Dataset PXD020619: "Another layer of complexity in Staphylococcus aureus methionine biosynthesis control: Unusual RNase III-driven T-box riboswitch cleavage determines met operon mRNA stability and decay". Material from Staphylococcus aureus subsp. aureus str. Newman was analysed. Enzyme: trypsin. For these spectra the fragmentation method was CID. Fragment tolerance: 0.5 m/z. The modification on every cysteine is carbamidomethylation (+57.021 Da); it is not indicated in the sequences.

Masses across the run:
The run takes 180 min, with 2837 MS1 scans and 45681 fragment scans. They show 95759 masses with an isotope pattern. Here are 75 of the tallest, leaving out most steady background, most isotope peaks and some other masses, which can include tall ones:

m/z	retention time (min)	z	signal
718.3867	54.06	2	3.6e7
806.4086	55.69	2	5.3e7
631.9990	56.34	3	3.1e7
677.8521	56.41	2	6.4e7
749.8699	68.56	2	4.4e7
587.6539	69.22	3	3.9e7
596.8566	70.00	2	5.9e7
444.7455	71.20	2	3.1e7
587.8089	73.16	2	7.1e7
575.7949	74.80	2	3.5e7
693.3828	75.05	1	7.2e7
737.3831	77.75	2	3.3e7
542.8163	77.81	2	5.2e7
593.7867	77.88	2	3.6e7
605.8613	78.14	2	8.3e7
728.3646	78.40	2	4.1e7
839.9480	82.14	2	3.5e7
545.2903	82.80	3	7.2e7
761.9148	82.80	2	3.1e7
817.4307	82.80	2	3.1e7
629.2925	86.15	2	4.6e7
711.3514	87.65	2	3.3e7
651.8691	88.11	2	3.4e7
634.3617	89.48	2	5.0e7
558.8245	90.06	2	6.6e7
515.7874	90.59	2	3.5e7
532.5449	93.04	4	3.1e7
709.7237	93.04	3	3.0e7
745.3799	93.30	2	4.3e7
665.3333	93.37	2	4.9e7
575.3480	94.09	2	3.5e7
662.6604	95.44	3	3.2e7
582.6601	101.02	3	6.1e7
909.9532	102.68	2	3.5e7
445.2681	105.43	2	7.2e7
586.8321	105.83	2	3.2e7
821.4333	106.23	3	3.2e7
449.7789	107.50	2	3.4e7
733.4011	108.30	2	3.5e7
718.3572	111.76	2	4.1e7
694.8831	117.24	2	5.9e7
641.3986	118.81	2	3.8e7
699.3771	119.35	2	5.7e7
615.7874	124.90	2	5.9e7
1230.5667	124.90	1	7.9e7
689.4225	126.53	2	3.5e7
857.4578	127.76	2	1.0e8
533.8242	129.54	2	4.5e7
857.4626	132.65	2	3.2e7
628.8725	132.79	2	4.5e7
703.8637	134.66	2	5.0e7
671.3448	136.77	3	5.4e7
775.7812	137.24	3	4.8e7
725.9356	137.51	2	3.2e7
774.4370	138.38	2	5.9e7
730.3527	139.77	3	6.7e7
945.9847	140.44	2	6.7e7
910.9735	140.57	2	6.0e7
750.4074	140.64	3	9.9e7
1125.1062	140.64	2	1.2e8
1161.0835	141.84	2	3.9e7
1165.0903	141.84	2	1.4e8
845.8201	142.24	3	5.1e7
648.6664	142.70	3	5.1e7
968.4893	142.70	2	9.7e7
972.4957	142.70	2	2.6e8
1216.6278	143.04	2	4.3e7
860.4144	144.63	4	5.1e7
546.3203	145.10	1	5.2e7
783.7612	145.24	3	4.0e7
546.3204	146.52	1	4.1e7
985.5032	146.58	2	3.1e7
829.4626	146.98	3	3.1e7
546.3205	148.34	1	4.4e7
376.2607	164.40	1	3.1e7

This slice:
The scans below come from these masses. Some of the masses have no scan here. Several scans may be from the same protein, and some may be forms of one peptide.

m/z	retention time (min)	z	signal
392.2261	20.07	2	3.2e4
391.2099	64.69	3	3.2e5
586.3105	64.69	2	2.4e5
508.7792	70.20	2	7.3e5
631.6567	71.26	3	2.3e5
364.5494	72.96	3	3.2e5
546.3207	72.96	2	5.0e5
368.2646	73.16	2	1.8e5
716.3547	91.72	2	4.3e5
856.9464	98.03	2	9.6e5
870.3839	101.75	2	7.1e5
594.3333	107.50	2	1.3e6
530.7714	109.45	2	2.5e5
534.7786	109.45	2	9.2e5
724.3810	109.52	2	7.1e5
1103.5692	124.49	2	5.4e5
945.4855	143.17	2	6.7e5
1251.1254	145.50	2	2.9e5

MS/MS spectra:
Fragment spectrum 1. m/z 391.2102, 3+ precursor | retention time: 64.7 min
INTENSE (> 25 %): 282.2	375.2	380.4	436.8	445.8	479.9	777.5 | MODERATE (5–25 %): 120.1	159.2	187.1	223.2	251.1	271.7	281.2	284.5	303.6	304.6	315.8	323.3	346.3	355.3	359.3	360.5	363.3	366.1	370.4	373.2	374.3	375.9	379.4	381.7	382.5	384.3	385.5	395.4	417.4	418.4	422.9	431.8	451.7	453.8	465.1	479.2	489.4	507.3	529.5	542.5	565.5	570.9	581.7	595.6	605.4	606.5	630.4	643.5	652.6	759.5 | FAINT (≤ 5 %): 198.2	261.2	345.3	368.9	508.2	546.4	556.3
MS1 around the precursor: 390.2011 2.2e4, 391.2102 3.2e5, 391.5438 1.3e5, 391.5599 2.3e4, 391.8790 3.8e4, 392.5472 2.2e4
Identified fragments:
| m/z | ion |
|---|---|
| 282.2 | y2 +PR[Label:13C(6)15N(4)] |
| 395.4 | y3 +I |
| 542.5 | y4 +F |
| 271.7 | y4 2+ |
| 643.5 | y5 +T |
| 529.5 | b4 |
| 630.4 | b5 +T |
| 315.8 | b5 2+ |
| 777.5 | b6 +F |
| 445.8 | b7 2+ +I |
| 759.5 | b6-H2O |
| 380.4 | b6-H2O 2+ |
| 436.8 | b7-H2O 2+ |
| 120.1 | immonium F |
Proposed peptide: VHYETFIPR[Label:13C(6)15N(4)]
Chance of being right: 85%
Other possibilities: none of these (15%)
From: nitric oxide dioxygenase (NWMN_0175, A0A0H3K6G1)

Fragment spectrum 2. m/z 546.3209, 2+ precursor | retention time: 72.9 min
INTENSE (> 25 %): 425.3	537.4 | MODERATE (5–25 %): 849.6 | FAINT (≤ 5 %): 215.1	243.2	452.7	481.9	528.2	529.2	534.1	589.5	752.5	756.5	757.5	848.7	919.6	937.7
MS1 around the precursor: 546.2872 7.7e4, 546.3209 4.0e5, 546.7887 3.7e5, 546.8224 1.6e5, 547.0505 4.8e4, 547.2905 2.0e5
Identified fragments:
| m/z | ion |
|---|---|
| 849.6 | y7 |
| 425.3 | y7 2+ |
| 481.9 | y8 2+ +L |
| 937.7 | b8 |
| 919.6 | b8-H2O |
| 215.1 | a2 |
| 537.4 | p-H2O 2+ |
Proposed peptide: ELPYHLAIK[Label:13C(6)15N(2)]
Chance of being right: 99%
Other possibilities: none
From: Probable uridylyltransferase SAV2171 (SAV2171, Q99S95)

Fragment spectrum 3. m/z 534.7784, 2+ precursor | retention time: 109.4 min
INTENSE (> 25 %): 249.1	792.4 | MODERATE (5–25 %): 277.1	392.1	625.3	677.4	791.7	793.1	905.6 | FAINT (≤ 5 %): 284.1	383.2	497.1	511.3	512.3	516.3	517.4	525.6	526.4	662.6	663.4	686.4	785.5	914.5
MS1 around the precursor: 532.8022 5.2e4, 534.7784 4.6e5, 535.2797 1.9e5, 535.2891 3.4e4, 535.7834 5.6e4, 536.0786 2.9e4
Identified fragments:
| m/z | ion |
|---|---|
| 383.2 | y3 +VEK[Label:13C(6)15N(2)] |
| 677.4 | y5 +FF |
| 792.4 | y6 +D |
| 905.6 | y7 +L |
| 277.1 | b2 +YL |
| 392.1 | b3 +D |
| 686.4 | b5 +FF |
| 785.5 | b6 +V |
| 914.5 | b7 +E |
| 249.1 | a2 |
Proposed peptide: YLDFFVEK[Label:13C(6)15N(2)]
Chance of being right: 99%
Other possibilities: none
From: Alanine--tRNA ligase (alaS, A6QHF9)

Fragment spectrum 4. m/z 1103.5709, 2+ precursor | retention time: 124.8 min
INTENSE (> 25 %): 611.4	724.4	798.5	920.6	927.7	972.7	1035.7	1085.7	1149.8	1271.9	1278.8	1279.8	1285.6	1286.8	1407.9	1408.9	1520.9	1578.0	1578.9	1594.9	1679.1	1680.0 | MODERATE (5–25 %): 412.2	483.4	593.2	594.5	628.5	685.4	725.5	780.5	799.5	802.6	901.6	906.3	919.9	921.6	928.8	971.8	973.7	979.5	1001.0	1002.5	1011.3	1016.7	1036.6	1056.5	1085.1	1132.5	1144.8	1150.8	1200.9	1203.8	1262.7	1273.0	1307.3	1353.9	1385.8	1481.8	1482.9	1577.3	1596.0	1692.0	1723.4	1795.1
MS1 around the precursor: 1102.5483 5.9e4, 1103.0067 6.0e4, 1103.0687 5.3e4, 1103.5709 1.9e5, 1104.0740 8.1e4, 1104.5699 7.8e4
Identified fragments:
| m/z | ion |
|---|---|
| 412.2 | y3 +WAK[Label:13C(6)15N(2)] |
| 483.4 | y4 +A |
| 611.4 | y5 +Q |
| 724.4 | y6 +I |
| 920.6 | y8 +PV |
| 1035.7 | y9 +D |
| 1680.0 | y15 |
| 628.5 | b6 |
| 685.4 | b7 +G |
| 798.5 | b8 +L |
| 927.7 | b9 +E |
| 1056.5 | b10 +E |
| 1795.1 | b17 |
| 1262.7 | y11-NH3 |
| 780.5 | b8-H2O |
| 1578.0 | b15-H2O |
| 725.5 | y6 iso1 |
| 799.5 | b8 iso1 |
| 921.6 | y8 iso1 |
| 928.8 | b9 iso1 |
| 1036.6 | y9 iso1 |
Proposed peptide: AIQDVTGLEEDDPVIQAWAK[Label:13C(6)15N(2)]
Chance of being right: 90%
Other possibilities: none
From: nitric oxide dioxygenase (NWMN_0175, A0A0H3K6G1) (or a close relative)

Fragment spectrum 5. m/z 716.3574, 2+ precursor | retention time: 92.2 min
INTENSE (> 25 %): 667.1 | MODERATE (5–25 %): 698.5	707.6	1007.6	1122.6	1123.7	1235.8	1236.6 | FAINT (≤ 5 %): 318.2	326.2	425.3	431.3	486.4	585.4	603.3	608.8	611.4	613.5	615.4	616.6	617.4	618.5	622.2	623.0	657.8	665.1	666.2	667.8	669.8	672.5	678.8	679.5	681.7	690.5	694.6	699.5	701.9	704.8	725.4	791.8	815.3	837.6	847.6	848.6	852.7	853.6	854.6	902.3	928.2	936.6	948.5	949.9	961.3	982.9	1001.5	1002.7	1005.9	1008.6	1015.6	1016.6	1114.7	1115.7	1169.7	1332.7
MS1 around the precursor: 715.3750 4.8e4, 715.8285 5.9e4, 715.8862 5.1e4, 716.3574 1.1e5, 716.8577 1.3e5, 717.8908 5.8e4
Identified fragments:
| m/z | ion |
|---|---|
| 318.2 | y2 +YK[Label:13C(6)15N(2)] |
| 431.3 | y3 +I |
| 617.4 | y4 +W |
| 847.6 | y6 +ET |
| 1007.6 | y7 +C |
| 1122.6 | y8 +D |
| 1235.8 | y9 +I |
| 667.1 | y10 2+ +P |
| 425.3 | b4 |
| 1001.5 | b8 |
| 1114.7 | b9 +I |
| 707.6 | p-H2O 2+ |
| 1002.7 | b8 iso1 |
| 1008.6 | y7 iso1 |
| 1115.7 | b9 iso1 |
| 1123.7 | y8 iso1 |
| 1236.6 | y9 iso1 |
Proposed peptide: VPIDCETWIYK[Label:13C(6)15N(2)]
Chance of being right: 99%
Other possibilities: none
From: Arginine repressor (argR_1, A0A2S6DFW7)

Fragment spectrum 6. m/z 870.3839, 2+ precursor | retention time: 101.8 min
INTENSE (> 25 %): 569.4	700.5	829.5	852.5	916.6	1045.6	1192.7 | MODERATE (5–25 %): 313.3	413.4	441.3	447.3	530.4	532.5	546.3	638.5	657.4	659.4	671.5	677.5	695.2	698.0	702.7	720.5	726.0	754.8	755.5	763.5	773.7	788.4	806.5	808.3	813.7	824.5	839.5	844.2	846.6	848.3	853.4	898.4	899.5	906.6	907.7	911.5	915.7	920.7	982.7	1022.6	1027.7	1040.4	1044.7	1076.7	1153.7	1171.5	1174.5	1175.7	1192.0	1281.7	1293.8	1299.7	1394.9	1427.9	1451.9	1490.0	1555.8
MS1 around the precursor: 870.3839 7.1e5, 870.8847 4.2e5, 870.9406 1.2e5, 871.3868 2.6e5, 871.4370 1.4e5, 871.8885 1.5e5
Identified fragments:
| m/z | ion |
|---|---|
| 313.3 | y2 +QR[Label:13C(6)15N(4)] |
| 441.3 | y3 +Q |
| 569.4 | y4 +Q |
| 700.5 | y5 +M |
| 829.5 | y6 +E |
| 916.6 | y7 +S |
| 1045.6 | y8 +E |
| 1192.7 | y9 +F |
| 1293.8 | y10 +T |
| 1394.9 | y11 +T |
| 698.0 | y11 2+ |
| 763.5 | y12 2+ +M |
| 447.3 | b4 |
| 824.5 | b7 +TFE |
| 911.5 | b8 +S |
| 1040.4 | b9 +E |
| 1171.5 | b10 +M |
| 1299.7 | b11 +Q |
| 1427.9 | b12 +Q |
| 1555.8 | b13 +Q |
| 899.5 | y7-NH3 |
| 638.5 | y10-H2O 2+ |
| 530.4 | b5-H2O |
| 677.5 | b6-H2O |
| 806.5 | b7-H2O |
| 1022.6 | b9-H2O |
| 1153.7 | b10-H2O |
| 1281.7 | b11-H2O |
Proposed peptide: VDMTTFESEMQQQR[Label:13C(6)15N(4)]
Chance of being right: 99%
Other possibilities: none
From: Alanine--tRNA ligase (alaS, A6QHF9)

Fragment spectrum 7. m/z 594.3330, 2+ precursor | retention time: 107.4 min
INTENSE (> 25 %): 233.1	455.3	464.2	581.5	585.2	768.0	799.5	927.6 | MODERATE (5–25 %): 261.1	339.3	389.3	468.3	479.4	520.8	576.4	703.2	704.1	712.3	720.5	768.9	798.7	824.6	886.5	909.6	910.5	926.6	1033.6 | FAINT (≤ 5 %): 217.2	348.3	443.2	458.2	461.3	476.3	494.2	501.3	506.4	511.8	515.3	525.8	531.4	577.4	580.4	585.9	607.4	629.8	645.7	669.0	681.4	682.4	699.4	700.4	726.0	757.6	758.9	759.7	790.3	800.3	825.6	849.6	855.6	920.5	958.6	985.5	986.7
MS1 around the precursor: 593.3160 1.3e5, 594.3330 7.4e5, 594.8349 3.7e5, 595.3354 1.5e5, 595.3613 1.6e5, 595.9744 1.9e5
Identified fragments:
| m/z | ion |
|---|---|
| 339.3 | y3 +ALK[Label:13C(6)15N(2)] |
| 468.3 | y4 +E |
| 581.5 | y5 +I |
| 712.3 | y6 +M |
| 799.5 | y7 +S |
| 927.6 | y8 +Q |
| 464.2 | y8 2+ |
| 520.8 | y9 2+ +L |
| 261.1 | b2 +FL |
| 389.3 | b3 +Q |
| 476.3 | b4 +S |
| 607.4 | b5 +M |
| 720.5 | b6 +I |
| 849.6 | b7 +E |
| 920.5 | b8 +A |
| 1033.6 | b9 +L |
| 909.6 | y8-H2O |
| 455.3 | y8-H2O 2+ |
| 458.2 | b4-H2O |
| 233.1 | a2 |
| 585.2 | p-H2O 2+ |
Proposed peptide: FLQSMIEALK[Label:13C(6)15N(2)]
Chance of being right: 99%
Other possibilities: none
From: nitric oxide dioxygenase (NWMN_0175, A0A0H3K6G1)

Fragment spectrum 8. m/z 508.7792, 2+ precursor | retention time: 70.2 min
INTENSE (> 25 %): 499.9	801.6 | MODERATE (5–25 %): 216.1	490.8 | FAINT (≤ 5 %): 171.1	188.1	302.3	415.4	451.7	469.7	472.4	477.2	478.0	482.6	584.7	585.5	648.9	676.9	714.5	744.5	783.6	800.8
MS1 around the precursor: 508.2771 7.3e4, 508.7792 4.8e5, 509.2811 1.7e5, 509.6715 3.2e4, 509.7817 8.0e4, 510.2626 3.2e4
Identified fragments:
| m/z | ion |
|---|---|
| 302.3 | y2 +FK[Label:13C(6)15N(2)] |
| 415.4 | y3 +L |
| 472.4 | y4 +G |
| 585.5 | y5 +I |
| 714.5 | y6 +E |
| 801.6 | y7 +S |
| 451.7 | y8 2+ +T |
| 216.1 | b2 +NT |
| 783.6 | y7-H2O |
| 188.1 | a2 |
| 499.9 | p-H2O 2+ |
Proposed peptide: NTSEIGLFK[Label:13C(6)15N(2)]
Chance of being right: 99%
Other possibilities: none
From: Alanine--tRNA ligase (alaS, A6QHF9)

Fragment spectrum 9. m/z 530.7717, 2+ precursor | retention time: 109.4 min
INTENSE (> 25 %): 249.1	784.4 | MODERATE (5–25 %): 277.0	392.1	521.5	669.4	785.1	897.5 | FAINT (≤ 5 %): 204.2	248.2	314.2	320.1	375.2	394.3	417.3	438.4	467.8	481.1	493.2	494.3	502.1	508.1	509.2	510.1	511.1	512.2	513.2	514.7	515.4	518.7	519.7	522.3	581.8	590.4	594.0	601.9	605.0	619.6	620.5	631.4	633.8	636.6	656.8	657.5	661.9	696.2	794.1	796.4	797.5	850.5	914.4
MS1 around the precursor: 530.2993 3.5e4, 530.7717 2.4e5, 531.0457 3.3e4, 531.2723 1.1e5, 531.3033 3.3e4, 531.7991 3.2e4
Against scan 3, this peptide measures about 8.01 Da lighter. The peaks in common include scan 3's b2 and b3. Shifted by that mass: scan 3's y5 to 669.4, y6 to 784.4, y7 to 897.5.
Identified fragments:
| m/z | ion |
|---|---|
| 669.4 | y5 |
| 784.4 | y6 +D |
| 897.5 | y7 +L |
| 277.0 | b2 +YL |
| 392.1 | b3 +D |
| 249.1 | a2 |
Proposed peptide: YLDFFVEK
Chance of being right: 99%
Other possibilities: none
From: Alanine--tRNA ligase (alaS, A6QHF9)

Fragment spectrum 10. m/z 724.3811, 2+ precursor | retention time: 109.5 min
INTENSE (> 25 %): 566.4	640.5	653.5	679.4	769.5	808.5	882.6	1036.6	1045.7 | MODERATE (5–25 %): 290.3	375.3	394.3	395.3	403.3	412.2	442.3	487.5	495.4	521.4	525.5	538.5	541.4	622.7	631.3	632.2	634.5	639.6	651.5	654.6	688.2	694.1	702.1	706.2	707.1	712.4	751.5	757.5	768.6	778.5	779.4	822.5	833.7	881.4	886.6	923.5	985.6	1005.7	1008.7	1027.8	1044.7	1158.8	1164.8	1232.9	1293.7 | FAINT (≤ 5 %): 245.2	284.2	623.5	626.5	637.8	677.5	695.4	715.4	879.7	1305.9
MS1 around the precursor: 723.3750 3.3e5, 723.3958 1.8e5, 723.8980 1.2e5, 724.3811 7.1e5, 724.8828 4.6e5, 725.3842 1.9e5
Identified fragments:
| m/z | ion |
|---|---|
| 284.2 | y2 +EK[Label:13C(6)15N(2)] |
| 412.2 | y3 +Q |
| 525.5 | y4 +I |
| 640.5 | y5 +D |
| 769.5 | y6 +E |
| 882.6 | y7 +L |
| 1045.7 | y8 +Y |
| 1158.8 | y9 +L |
| 1305.9 | y10 +F |
| 653.5 | y10 2+ |
| 290.3 | b3 +AAF |
| 403.3 | b4 +L |
| 566.4 | b5 +Y |
| 679.4 | b6 +L |
| 808.5 | b7 +E |
| 923.5 | b8 +D |
| 1036.6 | b9 +I |
| 1164.8 | b10 +Q |
| 1293.7 | b11 +E |
| 394.3 | y3-H2O |
| 395.3 | y3-NH3 |
| 751.5 | y6-H2O |
| 1027.8 | y8-H2O |
| 375.3 | a4 |
| 538.5 | a5 |
| 651.5 | a6 |
| 1008.7 | a9 |
Proposed peptide: AAFLYLEDIQEK[Label:13C(6)15N(2)]
Chance of being right: 99%
Other possibilities: none
From: Alanine--tRNA ligase (alaS, A6QHF9)

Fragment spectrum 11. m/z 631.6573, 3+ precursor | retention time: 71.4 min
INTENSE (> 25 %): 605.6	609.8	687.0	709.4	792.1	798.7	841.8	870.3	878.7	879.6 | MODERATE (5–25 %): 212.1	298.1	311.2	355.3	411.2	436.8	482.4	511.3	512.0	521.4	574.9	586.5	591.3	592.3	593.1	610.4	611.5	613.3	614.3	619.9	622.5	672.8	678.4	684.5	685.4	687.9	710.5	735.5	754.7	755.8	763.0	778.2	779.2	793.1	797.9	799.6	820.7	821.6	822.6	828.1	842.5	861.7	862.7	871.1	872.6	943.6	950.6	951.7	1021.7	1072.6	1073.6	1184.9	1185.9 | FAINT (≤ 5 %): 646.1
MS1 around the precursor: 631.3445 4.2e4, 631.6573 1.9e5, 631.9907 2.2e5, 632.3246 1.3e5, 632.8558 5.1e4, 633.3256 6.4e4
Identified fragments:
| m/z | ion |
|---|---|
| 212.1 | y2 +GK[Label:13C(6)15N(2)] |
| 311.2 | y3 +V |
| 521.4 | y5 +PI |
| 684.5 | y6 +Y |
| 821.6 | y7 +H |
| 950.6 | y8 +E |
| 1021.7 | y9 +A |
| 511.3 | y9 2+ |
| 1184.9 | y10 +Y |
| 593.1 | y10 2+ |
| 763.0 | y13 2+ +LQV |
| 798.7 | y14 2+ +A |
| 878.7 | y15 2+ +C |
| 298.1 | b2 +HC |
| 482.4 | b4 +AL |
| 610.4 | b5 +Q |
| 709.4 | b6 +V |
| 355.3 | b6 2+ |
| 872.6 | b7 +Y |
| 436.8 | b7 2+ |
| 943.6 | b8 +A |
| 1072.6 | b9 +E |
| 605.6 | b10 2+ +H |
| 687.0 | b11 2+ +Y |
| 735.5 | b12 2+ +P |
| 792.1 | b13 2+ +I |
| 841.8 | b14 2+ +V |
| 870.3 | b15 2+ or y15-NH3 2+ |
| 611.5 | b5 iso1 |
| 685.4 | y6 iso1 |
| 710.5 | b6 iso1 |
| 822.6 | y7 iso1 |
| 951.7 | y8 iso1 |
| 1073.6 | b9 iso1 |
| 1185.9 | y10 iso1 |
Proposed peptide: HCALQVYAEHYPIVGK[Label:13C(6)15N(2)]
Chance of being right: 99%
Other possibilities: none
From: nitric oxide dioxygenase (NWMN_0175, A0A0H3K6G1)

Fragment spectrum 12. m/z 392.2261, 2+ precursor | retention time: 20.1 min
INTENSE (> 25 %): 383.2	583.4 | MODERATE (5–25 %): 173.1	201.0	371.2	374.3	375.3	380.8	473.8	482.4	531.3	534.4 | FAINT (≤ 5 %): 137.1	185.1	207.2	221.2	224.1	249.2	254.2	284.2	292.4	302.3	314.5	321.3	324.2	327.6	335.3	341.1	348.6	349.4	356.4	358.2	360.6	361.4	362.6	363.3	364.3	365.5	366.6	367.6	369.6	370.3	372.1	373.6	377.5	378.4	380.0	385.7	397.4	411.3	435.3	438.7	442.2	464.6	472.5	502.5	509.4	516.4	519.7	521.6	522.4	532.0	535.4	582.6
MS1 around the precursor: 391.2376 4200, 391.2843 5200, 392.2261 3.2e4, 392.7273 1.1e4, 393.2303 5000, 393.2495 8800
Identified fragments:
| m/z | ion |
|---|---|
| 482.4 | y4 |
| 583.4 | y5 +T |
| 201.0 | b2 +SL |
| 302.3 | b3 +T |
| 284.2 | b3-H2O |
| 173.1 | a2 |
| 383.2 | p-H2O 2+ |
Proposed peptide: SLTNNVK[Label:13C(6)15N(2)]
Chance of being right: 90%
Other possibilities: none
From: Alanine--tRNA ligase (alaS, A6QHF9)

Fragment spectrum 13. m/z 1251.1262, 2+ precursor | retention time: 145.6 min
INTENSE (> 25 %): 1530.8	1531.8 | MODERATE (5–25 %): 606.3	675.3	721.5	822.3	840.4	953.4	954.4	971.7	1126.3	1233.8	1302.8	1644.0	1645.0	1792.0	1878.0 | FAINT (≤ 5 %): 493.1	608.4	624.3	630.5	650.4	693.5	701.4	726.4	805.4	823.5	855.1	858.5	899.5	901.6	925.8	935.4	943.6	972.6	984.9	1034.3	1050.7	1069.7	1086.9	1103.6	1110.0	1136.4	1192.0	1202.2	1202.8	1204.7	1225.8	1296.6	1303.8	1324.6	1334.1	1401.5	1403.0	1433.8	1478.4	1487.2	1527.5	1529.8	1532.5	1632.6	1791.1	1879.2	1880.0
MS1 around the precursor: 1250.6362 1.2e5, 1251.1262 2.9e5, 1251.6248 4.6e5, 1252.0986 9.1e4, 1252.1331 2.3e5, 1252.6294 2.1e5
Identified fragments:
| m/z | ion |
|---|---|
| 630.5 | y6 |
| 1086.9 | y10 |
| 1302.8 | y12 +TD |
| 1433.8 | y13 +M |
| 1644.0 | y15 +IP |
| 822.3 | y15 2+ |
| 1791.1 | y16 +F |
| 1878.0 | y17 +S |
| 1126.3 | y20 2+ +PYI |
| 624.3 | b5 |
| 858.5 | b7 +SF |
| 1069.7 | y10-NH3 |
| 606.3 | b5-H2O |
| 693.5 | b6-H2O |
| 840.4 | b7-H2O |
| 953.4 | b8-H2O |
| 1050.7 | b9-H2O |
| 943.6 | a8 |
| 1530.8 | y14 or b13 |
| 954.4 | b8-H2O iso1 |
| 1303.8 | y12 iso1 |
| 1645.0 | y15 iso1 |
| 1792.0 | y16 iso1 |
| 1879.2 | y17 iso1 |
Proposed peptide: SYPYISFIPMTDDVELSLAGFK[Label:13C(6)15N(2)]
Chance of being right: 90%
Other possibilities: none
From: Thiamine diphosphokinase (NWMN_1133, A0A0H3K8C8)

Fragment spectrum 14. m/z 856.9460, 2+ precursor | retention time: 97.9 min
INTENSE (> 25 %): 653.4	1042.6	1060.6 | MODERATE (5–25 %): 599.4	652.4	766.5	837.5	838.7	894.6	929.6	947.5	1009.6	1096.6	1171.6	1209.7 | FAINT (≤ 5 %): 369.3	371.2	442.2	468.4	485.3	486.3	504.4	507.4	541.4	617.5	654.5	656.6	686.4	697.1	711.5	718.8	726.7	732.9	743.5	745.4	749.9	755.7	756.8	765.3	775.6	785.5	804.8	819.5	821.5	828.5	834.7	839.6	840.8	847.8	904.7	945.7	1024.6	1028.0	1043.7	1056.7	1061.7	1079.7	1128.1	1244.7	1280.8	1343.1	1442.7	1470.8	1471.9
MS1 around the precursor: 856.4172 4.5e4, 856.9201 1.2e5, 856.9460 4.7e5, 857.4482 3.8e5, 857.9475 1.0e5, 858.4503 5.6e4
Identified fragments:
| m/z | ion |
|---|---|
| 485.3 | y4 |
| 653.4 | y6 +PA |
| 766.5 | y7 +L |
| 837.5 | y8 +A |
| 894.6 | y9 +G |
| 1009.6 | y10 +D |
| 1096.6 | y11 +S |
| 1209.7 | y12 +I |
| 504.4 | b5 |
| 617.5 | b6 +I |
| 947.5 | b10 |
| 1060.6 | b11 +L |
| 1471.9 | b15 |
| 468.4 | y4-NH3 |
| 486.3 | b5-H2O |
| 599.4 | b6-H2O |
| 929.6 | b10-H2O |
| 1042.6 | b11-H2O |
| 654.5 | y6 iso1 |
| 1061.7 | b11 iso1 |
Proposed peptide: TIAFAISDGALPANEGR[Label:13C(6)15N(4)]
Chance of being right: 99%
Other possibilities: none
From: Alanine--tRNA ligase (alaS, A6QHF9)

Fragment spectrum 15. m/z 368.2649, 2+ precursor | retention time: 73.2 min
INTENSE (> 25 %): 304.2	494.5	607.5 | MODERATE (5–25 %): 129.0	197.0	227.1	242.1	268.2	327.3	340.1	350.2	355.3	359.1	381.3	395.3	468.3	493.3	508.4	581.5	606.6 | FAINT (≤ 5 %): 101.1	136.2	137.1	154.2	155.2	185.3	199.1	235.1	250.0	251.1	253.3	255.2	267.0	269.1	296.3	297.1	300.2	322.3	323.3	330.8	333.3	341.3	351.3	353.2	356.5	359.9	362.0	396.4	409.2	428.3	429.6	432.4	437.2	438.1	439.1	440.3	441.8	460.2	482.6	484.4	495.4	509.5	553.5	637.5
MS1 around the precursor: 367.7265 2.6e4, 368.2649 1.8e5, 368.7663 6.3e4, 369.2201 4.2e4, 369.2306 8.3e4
Identified fragments:
| m/z | ion |
|---|---|
| 155.2 | y1 +K[Label:13C(6)15N(2)] |
| 268.2 | y2 +L |
| 381.3 | y3 +L |
| 494.5 | y4 +I |
| 607.5 | y5 +L |
| 304.2 | y5 2+ |
| 340.1 | y6 2+ +A |
| 129.0 | b2 +GA |
| 242.1 | b3 +L |
| 355.3 | b4 +I |
| 468.3 | b5 +L |
| 581.5 | b6 +L |
| 137.1 | y1-H2O |
| 327.3 | a4 |
| 359.1 | p-H2O 2+ |
| 356.5 | b4 iso1 |
| 495.4 | y4 iso1 |
Proposed peptide: GALILLK[Label:13C(6)15N(2)]
Chance of being right: 99%
Other possibilities: none
From: Thiamine diphosphokinase (NWMN_1133, A0A0H3K8C8)

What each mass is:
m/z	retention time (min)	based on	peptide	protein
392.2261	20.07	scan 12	SLTNNVK[Label:13C(6)15N(2)]	alaS
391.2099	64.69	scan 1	VHYETFIPR[Label:13C(6)15N(4)]	nitric oxide dioxygenase (A0A0H3K6G1)
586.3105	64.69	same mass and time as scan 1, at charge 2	VHYETFIPR[Label:13C(6)15N(4)]	nitric oxide dioxygenase (A0A0H3K6G1)
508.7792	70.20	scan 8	NTSEIGLFK[Label:13C(6)15N(2)]	alaS
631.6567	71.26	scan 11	HCALQVYAEHYPIVGK[Label:13C(6)15N(2)]	nitric oxide dioxygenase (A0A0H3K6G1)
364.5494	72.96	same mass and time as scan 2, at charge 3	ELPYHLAIK[Label:13C(6)15N(2)]	SAV2171
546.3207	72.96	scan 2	ELPYHLAIK[Label:13C(6)15N(2)]	SAV2171
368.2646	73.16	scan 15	GALILLK[Label:13C(6)15N(2)]	Thiamine diphosphokinase (A0A0H3K8C8)
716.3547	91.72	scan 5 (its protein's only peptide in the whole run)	VPIDCETWIYK[Label:13C(6)15N(2)]	Arginine repressor (A0A2S6DFW7) (rests on one peptide)
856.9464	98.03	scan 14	TIAFAISDGALPANEGR[Label:13C(6)15N(4)]	alaS
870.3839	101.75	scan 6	VDMTTFESEMQQQR[Label:13C(6)15N(4)]	alaS
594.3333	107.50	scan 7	FLQSMIEALK[Label:13C(6)15N(2)]	nitric oxide dioxygenase (A0A0H3K6G1)
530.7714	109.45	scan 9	YLDFFVEK	alaS
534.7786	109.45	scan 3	YLDFFVEK[Label:13C(6)15N(2)]	alaS
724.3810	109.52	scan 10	AAFLYLEDIQEK[Label:13C(6)15N(2)]	alaS
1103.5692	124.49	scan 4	AIQDVTGLEEDDPVIQAWAK[Label:13C(6)15N(2)]	nitric oxide dioxygenase (A0A0H3K6G1) (or a close relative)
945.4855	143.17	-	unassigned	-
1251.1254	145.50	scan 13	SYPYISFIPMTDDVELSLAGFK[Label:13C(6)15N(2)]	Thiamine diphosphokinase (A0A0H3K8C8)

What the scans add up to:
- Scans 1, 4, 7 and 11: 4 peptides of nitric oxide dioxygenase (NWMN_0175, A0A0H3K6G1). These scans cover residues 85-100, 105-124, 350-359 and 368-376 of its 381 residues. 1 of the peptides could also come from a close relative.
- Scans 3, 6, 8, 9, 10, 12 and 14: 6 peptides of Alanine--tRNA ligase (alaS, A6QHF9). These scans cover residues 13-20, 284-300, 416-429, 674-682, 703-714 and 823-829 of its 876 residues.
- Scans 13 and 15: 2 peptides of Thiamine diphosphokinase (NWMN_1133, A0A0H3K8C8). These scans cover residues 31-37 and 149-170 of its 213 residues.